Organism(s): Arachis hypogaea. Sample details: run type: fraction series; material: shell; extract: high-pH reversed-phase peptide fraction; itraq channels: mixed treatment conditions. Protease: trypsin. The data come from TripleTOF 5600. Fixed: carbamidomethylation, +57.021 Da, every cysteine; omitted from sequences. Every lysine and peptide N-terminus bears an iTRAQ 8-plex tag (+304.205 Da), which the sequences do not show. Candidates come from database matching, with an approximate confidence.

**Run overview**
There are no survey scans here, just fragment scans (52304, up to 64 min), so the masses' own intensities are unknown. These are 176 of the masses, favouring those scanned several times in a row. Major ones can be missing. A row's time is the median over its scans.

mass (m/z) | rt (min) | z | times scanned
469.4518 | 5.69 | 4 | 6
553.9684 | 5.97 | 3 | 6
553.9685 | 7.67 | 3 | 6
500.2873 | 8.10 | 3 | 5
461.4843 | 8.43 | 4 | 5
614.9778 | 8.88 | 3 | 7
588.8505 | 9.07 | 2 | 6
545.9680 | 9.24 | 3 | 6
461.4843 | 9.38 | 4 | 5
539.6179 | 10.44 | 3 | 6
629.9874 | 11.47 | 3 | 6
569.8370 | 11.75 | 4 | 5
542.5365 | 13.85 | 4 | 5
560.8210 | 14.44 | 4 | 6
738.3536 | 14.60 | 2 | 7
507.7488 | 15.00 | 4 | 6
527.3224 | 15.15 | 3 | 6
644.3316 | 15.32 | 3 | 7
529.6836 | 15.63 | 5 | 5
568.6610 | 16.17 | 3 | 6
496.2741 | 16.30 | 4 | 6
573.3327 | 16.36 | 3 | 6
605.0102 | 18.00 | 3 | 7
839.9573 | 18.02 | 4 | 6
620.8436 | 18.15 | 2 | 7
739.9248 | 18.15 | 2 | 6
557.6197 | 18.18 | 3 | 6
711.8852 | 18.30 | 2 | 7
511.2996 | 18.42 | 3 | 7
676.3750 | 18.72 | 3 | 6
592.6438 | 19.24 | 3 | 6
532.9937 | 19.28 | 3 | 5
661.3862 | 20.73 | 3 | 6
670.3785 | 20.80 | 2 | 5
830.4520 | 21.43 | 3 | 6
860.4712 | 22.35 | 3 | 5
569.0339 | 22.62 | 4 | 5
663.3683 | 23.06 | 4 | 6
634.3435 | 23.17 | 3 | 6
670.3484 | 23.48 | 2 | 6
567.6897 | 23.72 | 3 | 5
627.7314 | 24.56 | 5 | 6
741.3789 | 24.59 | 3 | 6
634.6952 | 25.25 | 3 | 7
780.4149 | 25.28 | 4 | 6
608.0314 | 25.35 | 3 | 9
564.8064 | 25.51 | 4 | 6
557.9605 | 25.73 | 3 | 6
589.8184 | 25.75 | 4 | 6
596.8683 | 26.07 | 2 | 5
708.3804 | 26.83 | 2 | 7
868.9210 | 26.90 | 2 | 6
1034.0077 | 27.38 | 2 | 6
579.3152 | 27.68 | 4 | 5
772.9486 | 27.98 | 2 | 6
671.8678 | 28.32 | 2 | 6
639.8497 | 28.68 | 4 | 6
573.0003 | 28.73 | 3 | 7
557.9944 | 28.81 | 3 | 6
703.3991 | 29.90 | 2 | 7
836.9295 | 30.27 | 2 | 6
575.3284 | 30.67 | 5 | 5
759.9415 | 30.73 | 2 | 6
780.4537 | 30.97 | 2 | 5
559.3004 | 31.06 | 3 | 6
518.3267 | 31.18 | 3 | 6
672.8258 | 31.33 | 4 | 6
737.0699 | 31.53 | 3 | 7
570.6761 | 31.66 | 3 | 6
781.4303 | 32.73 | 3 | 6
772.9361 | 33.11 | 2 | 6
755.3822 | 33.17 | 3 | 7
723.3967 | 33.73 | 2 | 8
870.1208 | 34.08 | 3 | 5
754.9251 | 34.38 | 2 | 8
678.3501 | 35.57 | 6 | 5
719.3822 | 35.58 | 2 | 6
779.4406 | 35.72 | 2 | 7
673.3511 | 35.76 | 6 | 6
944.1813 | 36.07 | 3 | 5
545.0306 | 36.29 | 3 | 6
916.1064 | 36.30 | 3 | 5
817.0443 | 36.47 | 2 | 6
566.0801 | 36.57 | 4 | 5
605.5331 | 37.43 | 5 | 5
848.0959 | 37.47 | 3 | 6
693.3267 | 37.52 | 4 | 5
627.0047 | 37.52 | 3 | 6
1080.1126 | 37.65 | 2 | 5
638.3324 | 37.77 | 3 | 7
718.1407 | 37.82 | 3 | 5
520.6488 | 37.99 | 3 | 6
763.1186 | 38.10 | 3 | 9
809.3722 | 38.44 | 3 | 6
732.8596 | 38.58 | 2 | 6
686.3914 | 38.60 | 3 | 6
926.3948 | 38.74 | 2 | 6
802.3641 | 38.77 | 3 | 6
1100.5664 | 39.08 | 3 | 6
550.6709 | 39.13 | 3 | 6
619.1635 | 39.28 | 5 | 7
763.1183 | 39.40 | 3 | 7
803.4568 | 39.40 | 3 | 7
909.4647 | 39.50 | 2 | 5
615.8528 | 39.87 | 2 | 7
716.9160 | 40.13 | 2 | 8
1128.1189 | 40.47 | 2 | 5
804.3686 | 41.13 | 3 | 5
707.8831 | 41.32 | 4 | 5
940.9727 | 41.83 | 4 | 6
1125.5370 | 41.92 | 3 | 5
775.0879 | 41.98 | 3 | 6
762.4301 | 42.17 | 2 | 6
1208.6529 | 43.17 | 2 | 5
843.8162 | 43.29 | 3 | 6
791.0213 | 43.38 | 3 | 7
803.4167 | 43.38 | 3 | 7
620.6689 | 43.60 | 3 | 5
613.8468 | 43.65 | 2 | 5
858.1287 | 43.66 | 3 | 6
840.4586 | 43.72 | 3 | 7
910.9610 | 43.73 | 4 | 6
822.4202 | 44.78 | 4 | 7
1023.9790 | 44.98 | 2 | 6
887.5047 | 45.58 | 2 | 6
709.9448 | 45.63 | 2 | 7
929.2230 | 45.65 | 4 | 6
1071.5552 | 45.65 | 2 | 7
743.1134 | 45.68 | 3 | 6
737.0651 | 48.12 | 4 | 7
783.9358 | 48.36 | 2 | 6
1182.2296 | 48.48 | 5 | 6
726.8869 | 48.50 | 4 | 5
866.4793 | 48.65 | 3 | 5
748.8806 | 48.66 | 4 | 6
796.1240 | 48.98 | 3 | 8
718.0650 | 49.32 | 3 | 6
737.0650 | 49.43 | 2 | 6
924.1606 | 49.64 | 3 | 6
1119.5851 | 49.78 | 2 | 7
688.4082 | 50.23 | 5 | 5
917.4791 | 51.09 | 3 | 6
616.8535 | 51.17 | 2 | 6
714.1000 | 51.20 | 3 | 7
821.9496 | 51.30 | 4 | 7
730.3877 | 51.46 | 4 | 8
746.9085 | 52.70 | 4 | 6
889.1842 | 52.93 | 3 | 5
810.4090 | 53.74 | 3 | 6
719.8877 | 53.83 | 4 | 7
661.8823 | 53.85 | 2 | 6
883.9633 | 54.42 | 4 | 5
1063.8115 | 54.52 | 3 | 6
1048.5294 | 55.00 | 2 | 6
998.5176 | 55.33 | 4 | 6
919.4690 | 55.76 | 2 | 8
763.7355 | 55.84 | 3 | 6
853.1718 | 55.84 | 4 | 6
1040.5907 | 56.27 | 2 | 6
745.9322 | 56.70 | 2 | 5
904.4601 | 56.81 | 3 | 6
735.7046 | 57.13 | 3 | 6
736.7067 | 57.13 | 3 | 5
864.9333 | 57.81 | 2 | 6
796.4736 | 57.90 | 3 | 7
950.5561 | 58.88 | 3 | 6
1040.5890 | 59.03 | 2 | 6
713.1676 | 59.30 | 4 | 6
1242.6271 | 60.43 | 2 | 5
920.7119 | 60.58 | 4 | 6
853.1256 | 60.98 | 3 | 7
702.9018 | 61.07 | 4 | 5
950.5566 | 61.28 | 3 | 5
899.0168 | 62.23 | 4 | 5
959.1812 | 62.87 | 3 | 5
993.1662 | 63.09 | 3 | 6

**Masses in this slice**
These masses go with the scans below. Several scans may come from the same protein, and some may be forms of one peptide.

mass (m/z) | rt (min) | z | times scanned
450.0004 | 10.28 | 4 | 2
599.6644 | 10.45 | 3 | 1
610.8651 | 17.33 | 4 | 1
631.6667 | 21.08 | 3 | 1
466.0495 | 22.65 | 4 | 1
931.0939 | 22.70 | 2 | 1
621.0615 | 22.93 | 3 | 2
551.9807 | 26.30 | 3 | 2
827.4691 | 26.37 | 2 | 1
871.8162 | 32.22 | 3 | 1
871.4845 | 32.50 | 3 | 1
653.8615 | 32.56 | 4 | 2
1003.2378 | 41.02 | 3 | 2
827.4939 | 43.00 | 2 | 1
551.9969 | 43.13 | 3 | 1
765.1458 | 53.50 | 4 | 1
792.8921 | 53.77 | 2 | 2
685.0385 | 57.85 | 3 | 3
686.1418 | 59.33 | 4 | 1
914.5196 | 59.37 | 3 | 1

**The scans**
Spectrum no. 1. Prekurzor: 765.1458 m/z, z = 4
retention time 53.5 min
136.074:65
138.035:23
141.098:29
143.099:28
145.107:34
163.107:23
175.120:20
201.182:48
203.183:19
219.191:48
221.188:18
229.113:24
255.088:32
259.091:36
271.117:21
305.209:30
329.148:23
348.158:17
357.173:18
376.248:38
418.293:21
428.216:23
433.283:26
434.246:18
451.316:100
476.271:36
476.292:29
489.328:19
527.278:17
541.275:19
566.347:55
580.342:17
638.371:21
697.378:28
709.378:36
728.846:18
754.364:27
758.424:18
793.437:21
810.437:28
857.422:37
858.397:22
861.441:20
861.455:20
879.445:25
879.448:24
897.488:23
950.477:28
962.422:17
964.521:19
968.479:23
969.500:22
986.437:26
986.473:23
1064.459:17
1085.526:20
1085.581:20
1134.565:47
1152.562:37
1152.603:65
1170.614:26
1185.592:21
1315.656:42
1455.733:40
Assigned peaks: 451.32 = y1, 566.35 = y2, 697.38 = y3, 857.42 = y4, 986.47 = y5, 1085.53 = y6, 376.25 = b1, 580.34 = b3, 709.38 = b4, 810.44 = b5, 1170.61 = b9, 879.45 = b6-H2O, 950.48 = b7-H2O, 1152.60 = b9-H2O, 1315.66 = b10-H2O, 329.15 = internal-AGAE, 136.07 = Imm-Y
Rank 1: AGFETSATTYIAGAEVVVECMDK
Confidence: 0.90
Could also be: none

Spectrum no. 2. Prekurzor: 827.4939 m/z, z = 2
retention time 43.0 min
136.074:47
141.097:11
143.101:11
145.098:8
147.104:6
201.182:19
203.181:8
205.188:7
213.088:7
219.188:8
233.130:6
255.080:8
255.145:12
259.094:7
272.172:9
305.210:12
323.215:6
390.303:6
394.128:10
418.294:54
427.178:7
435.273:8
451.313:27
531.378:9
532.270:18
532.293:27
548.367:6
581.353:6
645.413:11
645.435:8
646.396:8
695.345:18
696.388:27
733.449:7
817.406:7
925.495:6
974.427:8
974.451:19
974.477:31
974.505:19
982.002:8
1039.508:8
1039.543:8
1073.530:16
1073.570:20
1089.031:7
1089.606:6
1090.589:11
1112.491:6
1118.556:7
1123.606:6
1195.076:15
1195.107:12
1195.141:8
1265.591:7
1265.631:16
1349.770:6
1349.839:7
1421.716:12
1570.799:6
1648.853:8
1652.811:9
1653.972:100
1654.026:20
Assigned peaks: 451.31 = y1, 1123.61 = y7, 418.29 = b1, 531.38 = b2, 646.40 = b3, 1090.59 = b7, 390.30 = a1, 1653.97 = parent, 305.21 = whole tag
Rank 1: LLDSIEDLK
Confidence: 0.90
Could also be: none

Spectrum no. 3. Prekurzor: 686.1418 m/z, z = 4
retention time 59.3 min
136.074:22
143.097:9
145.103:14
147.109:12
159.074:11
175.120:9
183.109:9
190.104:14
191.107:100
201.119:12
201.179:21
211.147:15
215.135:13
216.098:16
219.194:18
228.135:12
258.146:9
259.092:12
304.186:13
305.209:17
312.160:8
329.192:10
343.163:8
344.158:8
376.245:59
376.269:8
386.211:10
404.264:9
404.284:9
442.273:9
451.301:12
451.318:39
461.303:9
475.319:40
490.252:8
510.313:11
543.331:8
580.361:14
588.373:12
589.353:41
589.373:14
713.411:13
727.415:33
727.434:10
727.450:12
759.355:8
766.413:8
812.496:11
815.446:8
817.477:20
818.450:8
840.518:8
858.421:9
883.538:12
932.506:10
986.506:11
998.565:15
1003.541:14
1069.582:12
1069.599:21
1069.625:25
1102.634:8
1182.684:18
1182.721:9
Assigned peaks: 451.32 = y1, 580.36 = y2, 727.43 = y3, 840.52 = y4, 713.41 = y10++, 376.25 = b1, 475.32 = b2, 589.35 = b3, 817.48 = b5, 932.51 = b6, 1003.54 = b7, 986.51 = b7-NH3, 258.15 = internal-TGV, 343.16 = internal-NID
Rank 1: AVNIDN[Deamidated]AVTLTGVISQIFEK
Confidence: 0.98
Could also be: none

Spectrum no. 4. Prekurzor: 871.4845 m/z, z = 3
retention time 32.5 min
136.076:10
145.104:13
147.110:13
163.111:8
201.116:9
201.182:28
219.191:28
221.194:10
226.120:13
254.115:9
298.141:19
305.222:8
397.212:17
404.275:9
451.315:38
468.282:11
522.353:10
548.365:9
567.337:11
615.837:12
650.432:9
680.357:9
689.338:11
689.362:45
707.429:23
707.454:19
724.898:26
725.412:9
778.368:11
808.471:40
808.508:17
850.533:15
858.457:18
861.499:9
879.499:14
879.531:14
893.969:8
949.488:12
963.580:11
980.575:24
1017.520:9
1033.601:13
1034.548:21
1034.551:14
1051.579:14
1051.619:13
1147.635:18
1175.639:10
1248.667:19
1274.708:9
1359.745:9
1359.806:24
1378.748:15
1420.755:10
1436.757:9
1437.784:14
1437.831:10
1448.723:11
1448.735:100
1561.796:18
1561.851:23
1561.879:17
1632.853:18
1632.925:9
Assigned peaks: 451.32 = y1, 707.43 = y4, 808.47 = y5, 879.53 = y6, 980.58 = y7, 1051.62 = y8, 404.28 = b1, 1034.55 = b6, 1147.64 = b7, 1248.67 = b8, 689.36 = b9++, 1448.74 = b10, 1561.85 = b11, 1632.85 = b12, 1017.52 = b17++, 861.50 = y6-H2O, 1033.60 = y8-H2O, 724.90 = y12-NH3++, 1561.88 = y13-NH3, 615.84 = b8-H2O++, 680.36 = b9-H2O++, 858.46 = b13-H2O++, 893.97 = b14-H2O++, 1420.76 = a10
Rank 1: VRTEEDLTEAIATATGAQK
Confidence: 0.99
Could also be: none

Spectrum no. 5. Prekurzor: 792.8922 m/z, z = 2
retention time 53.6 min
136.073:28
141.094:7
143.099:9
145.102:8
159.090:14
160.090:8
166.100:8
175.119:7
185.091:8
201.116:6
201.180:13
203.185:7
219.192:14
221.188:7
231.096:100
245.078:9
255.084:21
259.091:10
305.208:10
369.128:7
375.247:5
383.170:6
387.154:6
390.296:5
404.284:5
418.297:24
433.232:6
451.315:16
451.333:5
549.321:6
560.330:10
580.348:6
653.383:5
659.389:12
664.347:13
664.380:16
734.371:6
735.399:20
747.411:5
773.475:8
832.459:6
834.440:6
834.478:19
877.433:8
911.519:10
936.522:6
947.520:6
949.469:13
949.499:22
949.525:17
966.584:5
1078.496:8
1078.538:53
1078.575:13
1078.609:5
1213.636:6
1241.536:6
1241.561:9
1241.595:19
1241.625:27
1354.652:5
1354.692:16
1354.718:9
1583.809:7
Assigned peaks: 231.10 = y2, 418.30 = b1, 735.40 = b4, 834.48 = b5, 949.50 = b6, 1078.54 = b7, 1241.60 = b8, 1354.69 = b9, 390.30 = a1, 136.07 = Imm-Y
Rank 1: LMDAVDEYIPD
Confidence: 0.99
Could also be: none

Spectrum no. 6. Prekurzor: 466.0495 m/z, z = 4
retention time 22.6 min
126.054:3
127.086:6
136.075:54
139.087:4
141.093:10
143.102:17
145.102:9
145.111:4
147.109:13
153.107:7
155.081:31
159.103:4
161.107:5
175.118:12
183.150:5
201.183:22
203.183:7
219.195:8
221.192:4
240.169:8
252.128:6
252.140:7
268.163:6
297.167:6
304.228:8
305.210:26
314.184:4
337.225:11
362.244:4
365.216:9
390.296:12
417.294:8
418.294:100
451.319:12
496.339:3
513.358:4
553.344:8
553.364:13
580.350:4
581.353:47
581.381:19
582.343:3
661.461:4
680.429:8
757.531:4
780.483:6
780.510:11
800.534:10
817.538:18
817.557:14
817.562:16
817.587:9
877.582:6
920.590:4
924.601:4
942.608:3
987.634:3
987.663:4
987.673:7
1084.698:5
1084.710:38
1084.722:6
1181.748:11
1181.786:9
Assigned peaks: 175.12 = y1, 817.56 = y4, 987.66 = y6, 1084.71 = y7, 362.24 = y7+++, 1181.79 = y8, 418.29 = b1, 581.35 = b2, 680.43 = b3, 800.53 = y4-NH3, 390.30 = a1, 553.36 = a2, 127.09 = internal-PG-CO, 155.08 = internal-PG, 268.16 = internal-PGI, 365.22 = internal-PPGI, 136.08 = Imm-Y, 305.21 = whole tag
Rank 1: IYVPPGIPLKR
Confidence: 0.99
Could also be: none

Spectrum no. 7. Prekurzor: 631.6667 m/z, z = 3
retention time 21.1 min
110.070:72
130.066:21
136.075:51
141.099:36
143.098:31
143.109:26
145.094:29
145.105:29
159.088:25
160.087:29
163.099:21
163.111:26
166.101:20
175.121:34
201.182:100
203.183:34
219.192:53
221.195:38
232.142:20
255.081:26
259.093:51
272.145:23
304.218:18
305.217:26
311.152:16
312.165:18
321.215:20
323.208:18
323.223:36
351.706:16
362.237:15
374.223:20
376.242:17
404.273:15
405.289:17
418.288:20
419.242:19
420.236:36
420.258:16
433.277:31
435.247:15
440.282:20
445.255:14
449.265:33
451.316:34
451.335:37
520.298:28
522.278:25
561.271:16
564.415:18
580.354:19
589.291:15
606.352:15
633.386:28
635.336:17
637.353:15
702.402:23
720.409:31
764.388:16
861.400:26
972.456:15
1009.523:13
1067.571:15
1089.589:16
Assigned peaks: 175.12 = y1, 232.14 = y2, 589.29 = y5, 861.40 = y8, 362.24 = b1, 449.27 = b2, 520.30 = b3, 633.39 = b4, 720.41 = b5, 972.46 = y9-NH3, 702.40 = b5-H2O
Rank 1: GSALSALQGTNDEIGR
Confidence: 0.99
Could also be: none

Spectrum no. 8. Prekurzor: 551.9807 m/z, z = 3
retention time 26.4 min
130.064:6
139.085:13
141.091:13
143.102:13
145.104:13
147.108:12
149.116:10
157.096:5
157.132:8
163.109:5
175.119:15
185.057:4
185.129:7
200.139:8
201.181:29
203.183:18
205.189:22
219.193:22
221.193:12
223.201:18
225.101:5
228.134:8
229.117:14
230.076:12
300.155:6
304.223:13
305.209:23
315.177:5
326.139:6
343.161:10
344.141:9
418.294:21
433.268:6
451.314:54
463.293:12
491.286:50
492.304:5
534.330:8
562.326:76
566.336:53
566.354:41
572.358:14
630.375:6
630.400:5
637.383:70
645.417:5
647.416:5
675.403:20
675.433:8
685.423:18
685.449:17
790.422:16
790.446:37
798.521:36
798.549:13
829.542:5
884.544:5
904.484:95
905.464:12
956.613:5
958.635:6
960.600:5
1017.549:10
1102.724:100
Assigned peaks: 451.31 = y1, 566.35 = y2, 637.38 = y3, 491.29 = b1, 562.33 = b2, 675.40 = b3, 790.45 = b4, 904.48 = b5, 1017.55 = b6, 463.29 = a1, 534.33 = a2, 647.42 = a3, 300.16 = internal-ALD, 343.16 = internal-LDN, 305.21 = whole tag
Rank 1: WALDNLADK
Confidence: 0.99
Could also be: none

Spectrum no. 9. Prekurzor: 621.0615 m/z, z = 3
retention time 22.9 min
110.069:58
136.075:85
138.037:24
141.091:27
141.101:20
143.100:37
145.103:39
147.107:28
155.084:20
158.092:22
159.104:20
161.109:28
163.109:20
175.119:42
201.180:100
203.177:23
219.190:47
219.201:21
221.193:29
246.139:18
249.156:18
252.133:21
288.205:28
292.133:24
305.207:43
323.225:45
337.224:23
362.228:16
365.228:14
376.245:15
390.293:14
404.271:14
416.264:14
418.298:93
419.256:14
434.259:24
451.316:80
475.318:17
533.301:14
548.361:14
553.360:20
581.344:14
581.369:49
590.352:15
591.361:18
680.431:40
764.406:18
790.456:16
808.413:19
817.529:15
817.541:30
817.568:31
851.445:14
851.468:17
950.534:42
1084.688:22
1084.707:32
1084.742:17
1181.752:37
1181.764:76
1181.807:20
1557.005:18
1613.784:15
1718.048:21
The same neutral mass as scan 6, at another charge and at about the same time. Recurring here: that scan's b1, b3, y1, y4, y7 and y8.
Assigned peaks: 175.12 = y1, 817.57 = y4, 1084.71 = y7, 1181.76 = y8, 418.30 = b1, 581.37 = b2, 680.43 = b3, 158.09 = y1-NH3, 553.36 = a2, 252.13 = internal-PPG, 136.08 = Imm-Y
Rank 1: IYVPPGIPLKR
Confidence: 0.99
Could also be: none

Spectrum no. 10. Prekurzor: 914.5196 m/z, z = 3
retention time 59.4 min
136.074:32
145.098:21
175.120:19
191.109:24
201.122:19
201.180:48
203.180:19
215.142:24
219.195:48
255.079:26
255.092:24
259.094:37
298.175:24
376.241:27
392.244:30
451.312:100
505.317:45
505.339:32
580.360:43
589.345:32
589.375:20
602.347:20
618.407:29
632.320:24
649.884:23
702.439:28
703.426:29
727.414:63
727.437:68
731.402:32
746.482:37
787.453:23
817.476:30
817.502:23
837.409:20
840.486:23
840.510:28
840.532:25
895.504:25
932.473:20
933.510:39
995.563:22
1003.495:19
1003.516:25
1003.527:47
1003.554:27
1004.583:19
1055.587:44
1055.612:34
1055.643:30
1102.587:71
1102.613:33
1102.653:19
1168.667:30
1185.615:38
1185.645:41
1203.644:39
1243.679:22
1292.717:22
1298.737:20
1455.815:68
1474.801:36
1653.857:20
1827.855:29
The same neutral mass as scan 3, in a different charge state and at about the same time. Shared peaks include scan 3's b5, b7, y1, y2, y3 and y4.
Assigned peaks: 451.31 = y1, 580.36 = y2, 727.44 = y3, 840.51 = y4, 1055.61 = y6, 1168.67 = y7, 702.44 = b4, 817.48 = b5, 1003.53 = b7, 1102.61 = b8, 1203.64 = b9, 1474.80 = b12, 1185.65 = b9-H2O, 1298.74 = b10-H2O
Rank 1: AVNIDN[Deamidated]AVTLTGVISQIFEK
Confidence: 0.90
Could also be: AVN[Deamidated]IDNAVTLTGVISQIFEK, probability 0.05
Localization is not certain.

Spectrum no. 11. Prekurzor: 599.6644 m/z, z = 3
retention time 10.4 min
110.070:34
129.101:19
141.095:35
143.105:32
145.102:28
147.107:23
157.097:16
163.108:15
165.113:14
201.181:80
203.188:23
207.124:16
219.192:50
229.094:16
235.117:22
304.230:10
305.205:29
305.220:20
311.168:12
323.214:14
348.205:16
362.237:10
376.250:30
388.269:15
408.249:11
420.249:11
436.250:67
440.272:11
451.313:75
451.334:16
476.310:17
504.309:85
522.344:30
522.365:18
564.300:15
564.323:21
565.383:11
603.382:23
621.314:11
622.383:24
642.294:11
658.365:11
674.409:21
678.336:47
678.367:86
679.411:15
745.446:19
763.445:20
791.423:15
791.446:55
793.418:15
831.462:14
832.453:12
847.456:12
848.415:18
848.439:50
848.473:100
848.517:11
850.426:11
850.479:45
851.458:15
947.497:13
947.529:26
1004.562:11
Assigned peaks: 451.31 = y1, 622.38 = y3, 679.41 = y4, 850.48 = y7, 436.25 = b1, 564.32 = b2, 678.37 = b4, 791.45 = b5, 848.47 = b6, 947.53 = b7, 1004.56 = b8, 229.09 = internal-GGN
Rank 1: MQGGLGVGGGGGNK
Confidence: 0.99
Could also be: none

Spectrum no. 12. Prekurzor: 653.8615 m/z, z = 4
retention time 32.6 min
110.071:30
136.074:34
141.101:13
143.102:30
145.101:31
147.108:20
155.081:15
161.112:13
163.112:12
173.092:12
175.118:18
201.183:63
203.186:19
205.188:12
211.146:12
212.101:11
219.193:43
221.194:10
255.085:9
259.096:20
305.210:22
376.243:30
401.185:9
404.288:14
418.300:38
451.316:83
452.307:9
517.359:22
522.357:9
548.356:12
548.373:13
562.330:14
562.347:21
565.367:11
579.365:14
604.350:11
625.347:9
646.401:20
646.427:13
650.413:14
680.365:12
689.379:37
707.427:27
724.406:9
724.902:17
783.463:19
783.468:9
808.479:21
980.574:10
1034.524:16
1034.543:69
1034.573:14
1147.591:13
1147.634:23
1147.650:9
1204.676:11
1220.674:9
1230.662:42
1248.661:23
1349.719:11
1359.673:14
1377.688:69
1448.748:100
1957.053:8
The same neutral mass as scan 4, at another charge and at about the same time. Shared peaks include scan 4's b6, b7, b8, b10, y1, y4, y5 and y7.
Assigned peaks: 451.32 = y1, 650.41 = y3, 707.43 = y4, 808.48 = y5, 980.57 = y7, 404.29 = b1, 1034.54 = b6, 1147.63 = b7, 1248.66 = b8, 1448.75 = b10, 562.35 = y2-NH3, 1034.57 = y8-NH3, 1147.65 = y9-NH3, 724.41 = y12-H2O++, 724.90 = y12-NH3++, 1230.66 = b8-H2O, 680.37 = b9-H2O++, 1220.67 = a8, 305.21 = whole tag
Rank 1: VRTEEDLTEAIATATGAQK
Confidence: 0.99
Could also be: none

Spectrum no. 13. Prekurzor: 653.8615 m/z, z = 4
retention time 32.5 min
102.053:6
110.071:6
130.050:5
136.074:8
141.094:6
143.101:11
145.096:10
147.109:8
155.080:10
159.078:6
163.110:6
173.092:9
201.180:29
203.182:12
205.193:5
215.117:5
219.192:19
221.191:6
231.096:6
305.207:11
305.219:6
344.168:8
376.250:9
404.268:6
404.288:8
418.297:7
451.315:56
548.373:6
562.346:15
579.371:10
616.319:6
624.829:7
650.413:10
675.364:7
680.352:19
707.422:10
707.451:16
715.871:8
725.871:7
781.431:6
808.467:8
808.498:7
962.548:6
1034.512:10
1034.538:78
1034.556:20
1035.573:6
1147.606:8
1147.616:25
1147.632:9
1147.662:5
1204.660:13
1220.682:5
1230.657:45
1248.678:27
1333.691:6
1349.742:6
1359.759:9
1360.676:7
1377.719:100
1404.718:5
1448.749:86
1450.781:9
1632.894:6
The same precursor as scan 12 and at about the same time. Recurring here: scan 12's b6, b7, b8, b10, y1, y3, y4 and y5.
Assigned peaks: 451.32 = y1, 579.37 = y2, 650.41 = y3, 707.42 = y4, 808.50 = y5, 404.29 = b1, 1034.54 = b6, 1147.63 = b7, 1248.68 = b8, 624.83 = b8++, 1377.72 = b9, 1448.75 = b10, 781.43 = b11++, 1632.89 = b12, 562.35 = y2-NH3, 962.55 = y7-H2O, 1147.66 = y9-NH3, 1230.66 = b8-H2O, 616.32 = b8-NH3++, 1360.68 = b9-NH3, 680.35 = b9-H2O++, 715.87 = b10-H2O++, 1220.68 = a8, 145.10 = internal-AT-CO, 155.08 = internal-AT-H2O, 159.08 = internal-TG, 173.09 = internal-AT, 231.10 = internal-TE
Rank 1: VRTEEDLTEAIATATGAQK
Confidence: 0.99
Could also be: none

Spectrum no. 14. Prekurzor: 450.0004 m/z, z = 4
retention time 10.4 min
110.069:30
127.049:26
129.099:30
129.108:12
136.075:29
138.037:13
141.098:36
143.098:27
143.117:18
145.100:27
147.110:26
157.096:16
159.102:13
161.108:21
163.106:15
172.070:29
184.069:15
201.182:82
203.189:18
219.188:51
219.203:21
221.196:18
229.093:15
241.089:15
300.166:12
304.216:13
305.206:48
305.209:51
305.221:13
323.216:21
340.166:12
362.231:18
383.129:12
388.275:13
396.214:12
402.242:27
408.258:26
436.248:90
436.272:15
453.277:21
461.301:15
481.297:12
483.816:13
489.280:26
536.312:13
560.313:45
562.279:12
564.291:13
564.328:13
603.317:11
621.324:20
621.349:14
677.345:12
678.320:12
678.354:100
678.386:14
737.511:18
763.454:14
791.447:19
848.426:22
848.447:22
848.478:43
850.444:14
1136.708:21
Assigned peaks: 850.44 = y7, 560.31 = y10++, 436.25 = b1, 621.32 = b3, 678.35 = b4, 848.45 = b6, 603.32 = b3-H2O, 408.26 = a1, 536.31 = a2, 305.21 = whole tag
Rank 1: MQGGLGVGGGGGNK
Confidence: 0.90
Could also be: none

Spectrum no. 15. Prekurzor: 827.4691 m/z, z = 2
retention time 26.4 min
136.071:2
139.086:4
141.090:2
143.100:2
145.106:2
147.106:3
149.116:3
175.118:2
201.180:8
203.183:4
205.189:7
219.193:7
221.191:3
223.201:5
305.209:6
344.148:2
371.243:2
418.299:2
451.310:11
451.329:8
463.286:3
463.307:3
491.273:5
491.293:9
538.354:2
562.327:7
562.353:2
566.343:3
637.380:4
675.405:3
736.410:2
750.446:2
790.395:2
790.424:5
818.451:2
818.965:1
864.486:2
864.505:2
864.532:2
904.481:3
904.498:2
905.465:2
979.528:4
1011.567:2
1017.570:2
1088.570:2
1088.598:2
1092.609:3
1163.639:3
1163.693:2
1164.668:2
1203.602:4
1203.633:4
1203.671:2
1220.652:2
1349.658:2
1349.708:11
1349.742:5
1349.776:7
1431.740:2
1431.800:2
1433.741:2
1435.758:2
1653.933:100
Same neutral mass as scan 8, at another charge and at about the same time. Recurring here: that scan's b1, b2, b3, b5, b6, y1, y2 and y3.
Assigned peaks: 451.31 = y1, 566.34 = y2, 637.38 = y3, 864.51 = y5, 979.53 = y6, 1092.61 = y7, 1163.64 = y8, 491.29 = b1, 562.33 = b2, 675.41 = b3, 904.48 = b5, 1017.57 = b6, 1088.60 = b7, 1203.63 = b8, 818.97 = parent-NH3++, 1653.93 = parent, 305.21 = whole tag
Rank 1: WALDNLADK
Confidence: 0.99
Could also be: none

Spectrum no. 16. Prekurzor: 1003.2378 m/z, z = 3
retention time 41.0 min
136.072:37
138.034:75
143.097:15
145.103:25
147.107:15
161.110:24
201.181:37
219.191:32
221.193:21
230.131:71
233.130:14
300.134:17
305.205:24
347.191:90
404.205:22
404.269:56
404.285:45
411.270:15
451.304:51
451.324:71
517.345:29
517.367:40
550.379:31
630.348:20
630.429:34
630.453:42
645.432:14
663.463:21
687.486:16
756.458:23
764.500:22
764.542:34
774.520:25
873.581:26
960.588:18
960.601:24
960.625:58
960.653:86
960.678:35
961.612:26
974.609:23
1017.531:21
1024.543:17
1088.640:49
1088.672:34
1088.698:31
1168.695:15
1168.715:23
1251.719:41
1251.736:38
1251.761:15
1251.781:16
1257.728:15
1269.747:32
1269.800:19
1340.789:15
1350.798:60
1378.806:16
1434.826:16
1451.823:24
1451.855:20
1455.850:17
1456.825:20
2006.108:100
Assigned peaks: nothing assigned
Rank 1: unassigned

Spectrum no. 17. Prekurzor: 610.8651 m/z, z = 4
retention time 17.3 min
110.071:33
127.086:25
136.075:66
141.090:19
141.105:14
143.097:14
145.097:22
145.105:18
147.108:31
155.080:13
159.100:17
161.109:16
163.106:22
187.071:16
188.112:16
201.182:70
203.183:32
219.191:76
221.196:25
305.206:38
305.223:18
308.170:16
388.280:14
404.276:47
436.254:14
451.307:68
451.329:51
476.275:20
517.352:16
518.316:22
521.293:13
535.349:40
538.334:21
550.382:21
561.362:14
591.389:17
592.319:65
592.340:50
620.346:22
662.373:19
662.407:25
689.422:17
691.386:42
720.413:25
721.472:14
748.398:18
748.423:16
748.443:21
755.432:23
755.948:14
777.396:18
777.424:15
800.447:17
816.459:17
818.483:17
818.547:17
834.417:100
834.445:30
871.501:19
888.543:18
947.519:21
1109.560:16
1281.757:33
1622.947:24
Assigned peaks: 550.38 = y2, 592.32 = b3, 691.39 = b4, 1281.76 = b7, 755.43 = b9++, 1622.95 = b10
Rank 1: TADVTGKVELPGNVK
Confidence: 0.90
Could also be: none

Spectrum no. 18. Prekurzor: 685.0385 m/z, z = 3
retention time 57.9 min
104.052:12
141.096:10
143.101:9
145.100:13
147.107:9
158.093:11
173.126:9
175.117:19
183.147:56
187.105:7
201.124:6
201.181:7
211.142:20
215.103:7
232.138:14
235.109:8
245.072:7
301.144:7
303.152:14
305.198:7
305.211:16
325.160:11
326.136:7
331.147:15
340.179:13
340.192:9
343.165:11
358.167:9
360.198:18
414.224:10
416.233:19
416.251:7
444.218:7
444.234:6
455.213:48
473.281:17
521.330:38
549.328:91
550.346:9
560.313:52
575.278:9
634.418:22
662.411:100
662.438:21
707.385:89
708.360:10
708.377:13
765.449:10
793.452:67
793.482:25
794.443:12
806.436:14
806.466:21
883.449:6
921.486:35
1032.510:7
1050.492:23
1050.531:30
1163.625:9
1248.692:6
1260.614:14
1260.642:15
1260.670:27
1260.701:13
Assigned peaks: 175.12 = y1, 232.14 = y2, 360.20 = y3, 473.28 = y4, 560.31 = y5, 707.39 = y6, 806.47 = y7, 921.49 = y8, 1050.53 = y9, 1163.63 = y10, 1260.67 = y11, 549.33 = b2, 662.41 = b3, 793.45 = b4, 158.09 = y1-NH3, 1032.51 = y9-H2O, 521.33 = a2, 634.42 = a3, 183.15 = internal-PI-CO, 201.12 = internal-SI, 211.14 = internal-PI, 215.10 = internal-DV, 235.11 = internal-FS, 455.21 = internal-PIED, 104.05 = Imm-M, 305.21 = whole tag
Rank 1: PFLMPIEDVFSIQGR
Confidence: 0.99
Could also be: none

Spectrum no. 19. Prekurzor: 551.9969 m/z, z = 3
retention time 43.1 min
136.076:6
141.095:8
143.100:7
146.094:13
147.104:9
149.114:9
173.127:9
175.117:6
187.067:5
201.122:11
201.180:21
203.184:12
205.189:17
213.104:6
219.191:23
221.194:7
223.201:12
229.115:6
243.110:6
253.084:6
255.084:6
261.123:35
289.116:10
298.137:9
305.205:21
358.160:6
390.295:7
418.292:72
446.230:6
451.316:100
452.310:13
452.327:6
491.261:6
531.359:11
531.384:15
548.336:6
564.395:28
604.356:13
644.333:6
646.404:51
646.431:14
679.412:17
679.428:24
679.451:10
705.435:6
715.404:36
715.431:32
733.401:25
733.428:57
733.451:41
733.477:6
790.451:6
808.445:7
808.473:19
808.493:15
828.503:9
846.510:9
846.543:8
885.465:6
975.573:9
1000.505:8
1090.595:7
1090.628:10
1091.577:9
Same neutral mass as scan 2, in a different charge state and at about the same time. Recurring here: that scan's b1, b2, b3, b7 and y1.
Assigned peaks: 451.32 = y1, 564.40 = y2, 679.43 = y3, 808.47 = y4, 418.29 = b1, 531.38 = b2, 646.40 = b3, 733.45 = b4, 846.51 = b5, 975.57 = b6, 1090.60 = b7, 790.45 = y4-H2O, 715.43 = b4-H2O, 828.50 = b5-H2O, 390.30 = a1, 173.13 = internal-SI-CO, 201.12 = internal-SI, 358.16 = internal-IED
Rank 1: LLDSIEDLK
Confidence: 0.99
Could also be: none

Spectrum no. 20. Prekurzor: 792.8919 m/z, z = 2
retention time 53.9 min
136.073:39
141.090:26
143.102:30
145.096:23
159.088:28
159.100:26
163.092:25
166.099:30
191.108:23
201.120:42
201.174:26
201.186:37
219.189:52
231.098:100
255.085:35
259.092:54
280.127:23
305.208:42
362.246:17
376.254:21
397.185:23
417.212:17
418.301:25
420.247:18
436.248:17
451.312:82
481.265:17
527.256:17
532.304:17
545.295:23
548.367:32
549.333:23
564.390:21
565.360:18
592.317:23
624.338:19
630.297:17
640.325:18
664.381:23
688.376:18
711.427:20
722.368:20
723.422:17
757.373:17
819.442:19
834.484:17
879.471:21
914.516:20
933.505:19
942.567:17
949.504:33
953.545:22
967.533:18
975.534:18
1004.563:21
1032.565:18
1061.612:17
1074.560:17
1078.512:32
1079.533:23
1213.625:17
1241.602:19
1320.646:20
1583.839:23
The same precursor as scan 5 and at about the same time. Shared peaks include scan 5's b1, b5, b6, b8 and y2.
Assigned peaks: 231.10 = y2, 418.30 = b1, 549.33 = b2, 664.38 = b3, 834.48 = b5, 949.50 = b6, 1241.60 = b8, 136.07 = Imm-Y
Rank 1: LMDAVDEYIPD
Confidence: 0.98
Could also be: none

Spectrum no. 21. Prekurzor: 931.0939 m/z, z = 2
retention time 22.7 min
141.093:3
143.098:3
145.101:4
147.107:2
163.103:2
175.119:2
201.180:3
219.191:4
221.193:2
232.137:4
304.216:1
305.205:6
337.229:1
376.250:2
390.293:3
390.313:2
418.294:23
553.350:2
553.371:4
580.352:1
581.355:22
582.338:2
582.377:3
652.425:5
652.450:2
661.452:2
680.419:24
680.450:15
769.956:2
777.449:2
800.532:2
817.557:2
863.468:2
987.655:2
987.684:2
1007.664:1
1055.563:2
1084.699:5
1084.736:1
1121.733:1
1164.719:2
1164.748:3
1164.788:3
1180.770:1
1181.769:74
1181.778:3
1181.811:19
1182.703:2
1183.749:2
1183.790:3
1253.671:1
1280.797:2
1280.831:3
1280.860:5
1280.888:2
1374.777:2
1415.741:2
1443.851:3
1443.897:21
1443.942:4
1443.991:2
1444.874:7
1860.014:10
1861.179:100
The same neutral mass as scan 6, at another charge and at about the same time. Recurring here: that scan's b1, b2, b3, y1, y4, y6, y7 and y8.
Assigned peaks: 175.12 = y1, 817.56 = y4, 987.66 = y6, 1084.70 = y7, 1181.77 = y8, 1280.83 = y9, 1443.90 = y10, 418.29 = b1, 581.36 = b2, 680.42 = b3, 800.53 = y4-NH3, 1164.75 = y8-NH3, 553.37 = a2, 652.43 = a3, 1861.18 = parent
Rank 1: IYVPPGIPLKR
Confidence: 0.99
Could also be: none

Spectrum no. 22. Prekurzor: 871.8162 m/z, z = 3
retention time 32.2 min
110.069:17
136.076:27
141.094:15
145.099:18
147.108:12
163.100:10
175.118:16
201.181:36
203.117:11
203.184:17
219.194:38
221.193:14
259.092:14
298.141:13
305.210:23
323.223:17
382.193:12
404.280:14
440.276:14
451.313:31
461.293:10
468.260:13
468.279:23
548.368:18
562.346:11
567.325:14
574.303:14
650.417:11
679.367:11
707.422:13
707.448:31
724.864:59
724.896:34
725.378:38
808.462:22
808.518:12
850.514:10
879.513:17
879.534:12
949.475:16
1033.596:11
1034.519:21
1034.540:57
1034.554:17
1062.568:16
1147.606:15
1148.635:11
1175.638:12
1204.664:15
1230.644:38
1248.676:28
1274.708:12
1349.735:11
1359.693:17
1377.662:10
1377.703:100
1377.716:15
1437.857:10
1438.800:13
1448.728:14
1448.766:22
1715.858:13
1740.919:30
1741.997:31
Assigned peaks: 451.31 = y1, 650.42 = y3, 707.45 = y4, 879.51 = y6, 404.28 = b1, 1034.54 = b6, 1147.61 = b7, 1248.68 = b8, 1377.72 = b9, 1448.77 = b10, 562.35 = y2-NH3, 1033.60 = y8-H2O, 724.90 = y12-NH3++, 1230.64 = b8-H2O, 1359.69 = b9-H2O, 305.21 = whole tag
Rank 1: VRTEEDLTEAIATATGAQK as its M+1 isotope
Confidence: 0.99
Could also be: none

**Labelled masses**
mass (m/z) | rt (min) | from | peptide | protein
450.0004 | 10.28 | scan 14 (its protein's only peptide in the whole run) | MQGGLGVGGGGGNK | AAA+ ATPase domain-containing protein (A0A445E465) (rests on one peptide)
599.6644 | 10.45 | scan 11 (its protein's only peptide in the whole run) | MQGGLGVGGGGGNK | AAA+ ATPase domain-containing protein (A0A445E465) (rests on one peptide)
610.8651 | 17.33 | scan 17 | TADVTGKVELPGNVK | Elongation factor Tu (A0A444YGW9)
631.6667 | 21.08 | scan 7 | GSALSALQGTNDEIGR | Elongation factor Tu (A0A444YGW9)
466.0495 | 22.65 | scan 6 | IYVPPGIPLKR | pyruvate decarboxylase (A0A445BBS5)
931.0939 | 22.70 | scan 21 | IYVPPGIPLKR | pyruvate decarboxylase (A0A445BBS5)
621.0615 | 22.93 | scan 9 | IYVPPGIPLKR | pyruvate decarboxylase (A0A445BBS5)
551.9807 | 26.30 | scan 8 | WALDNLADK | UspA domain-containing protein (A0A445DFY6)
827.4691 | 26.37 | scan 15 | WALDNLADK | UspA domain-containing protein (A0A445DFY6)
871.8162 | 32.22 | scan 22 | VRTEEDLTEAIATATGAQK as its M+1 isotope | pyruvate decarboxylase (A0A445BBS5)
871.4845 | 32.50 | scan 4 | VRTEEDLTEAIATATGAQK | pyruvate decarboxylase (A0A445BBS5)
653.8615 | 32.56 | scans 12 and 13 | VRTEEDLTEAIATATGAQK | pyruvate decarboxylase (A0A445BBS5)
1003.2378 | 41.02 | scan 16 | no label | -
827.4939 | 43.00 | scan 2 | LLDSIEDLK | UspA domain-containing protein (A0A445DFY6)
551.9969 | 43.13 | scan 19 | LLDSIEDLK | UspA domain-containing protein (A0A445DFY6)
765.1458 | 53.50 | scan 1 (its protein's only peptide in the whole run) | AGFETSATTYIAGAEVVVECMDK | Pollen-specific protein C13 (A0A445BTC2) (rests on one peptide)
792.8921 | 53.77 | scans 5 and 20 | LMDAVDEYIPD | Elongation factor Tu (A0A444YGW9)
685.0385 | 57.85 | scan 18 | PFLMPIEDVFSIQGR | Elongation factor Tu (A0A444YGW9)
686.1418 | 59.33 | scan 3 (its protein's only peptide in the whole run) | AVNIDN[Deamidated]AVTLTGVISQIFEK | Eukaryotic translation initiation factor 4G (A0A445CUT3) (rests on one peptide)
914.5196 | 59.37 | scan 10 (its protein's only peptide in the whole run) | AVNIDN[Deamidated]AVTLTGVISQIFEK (site uncertain) | Eukaryotic translation initiation factor 4G (A0A445CUT3) (rests on one peptide)

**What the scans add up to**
- Scans 2, 8, 15 and 19: 2 peptides of UspA domain-containing protein (Ahy_A04g019444, A0A445DFY6). These scans cover residues 23-31 and 111-119 of its 163 residues.
- Scans 4, 6, 9, 12, 13, 21 and 22: 2 peptides of pyruvate decarboxylase (Ahy_A10g051169, A0A445BBS5). These scans cover residues 360-370 and 519-537 of its 574 residues.
- Scans 5, 7, 17, 18 and 20: 4 peptides of Elongation factor Tu (Ahy_B06g080075, A0A444YGW9). These scans cover residues 229-244, 250-260, 268-282 and 395-409 of its 454 residues.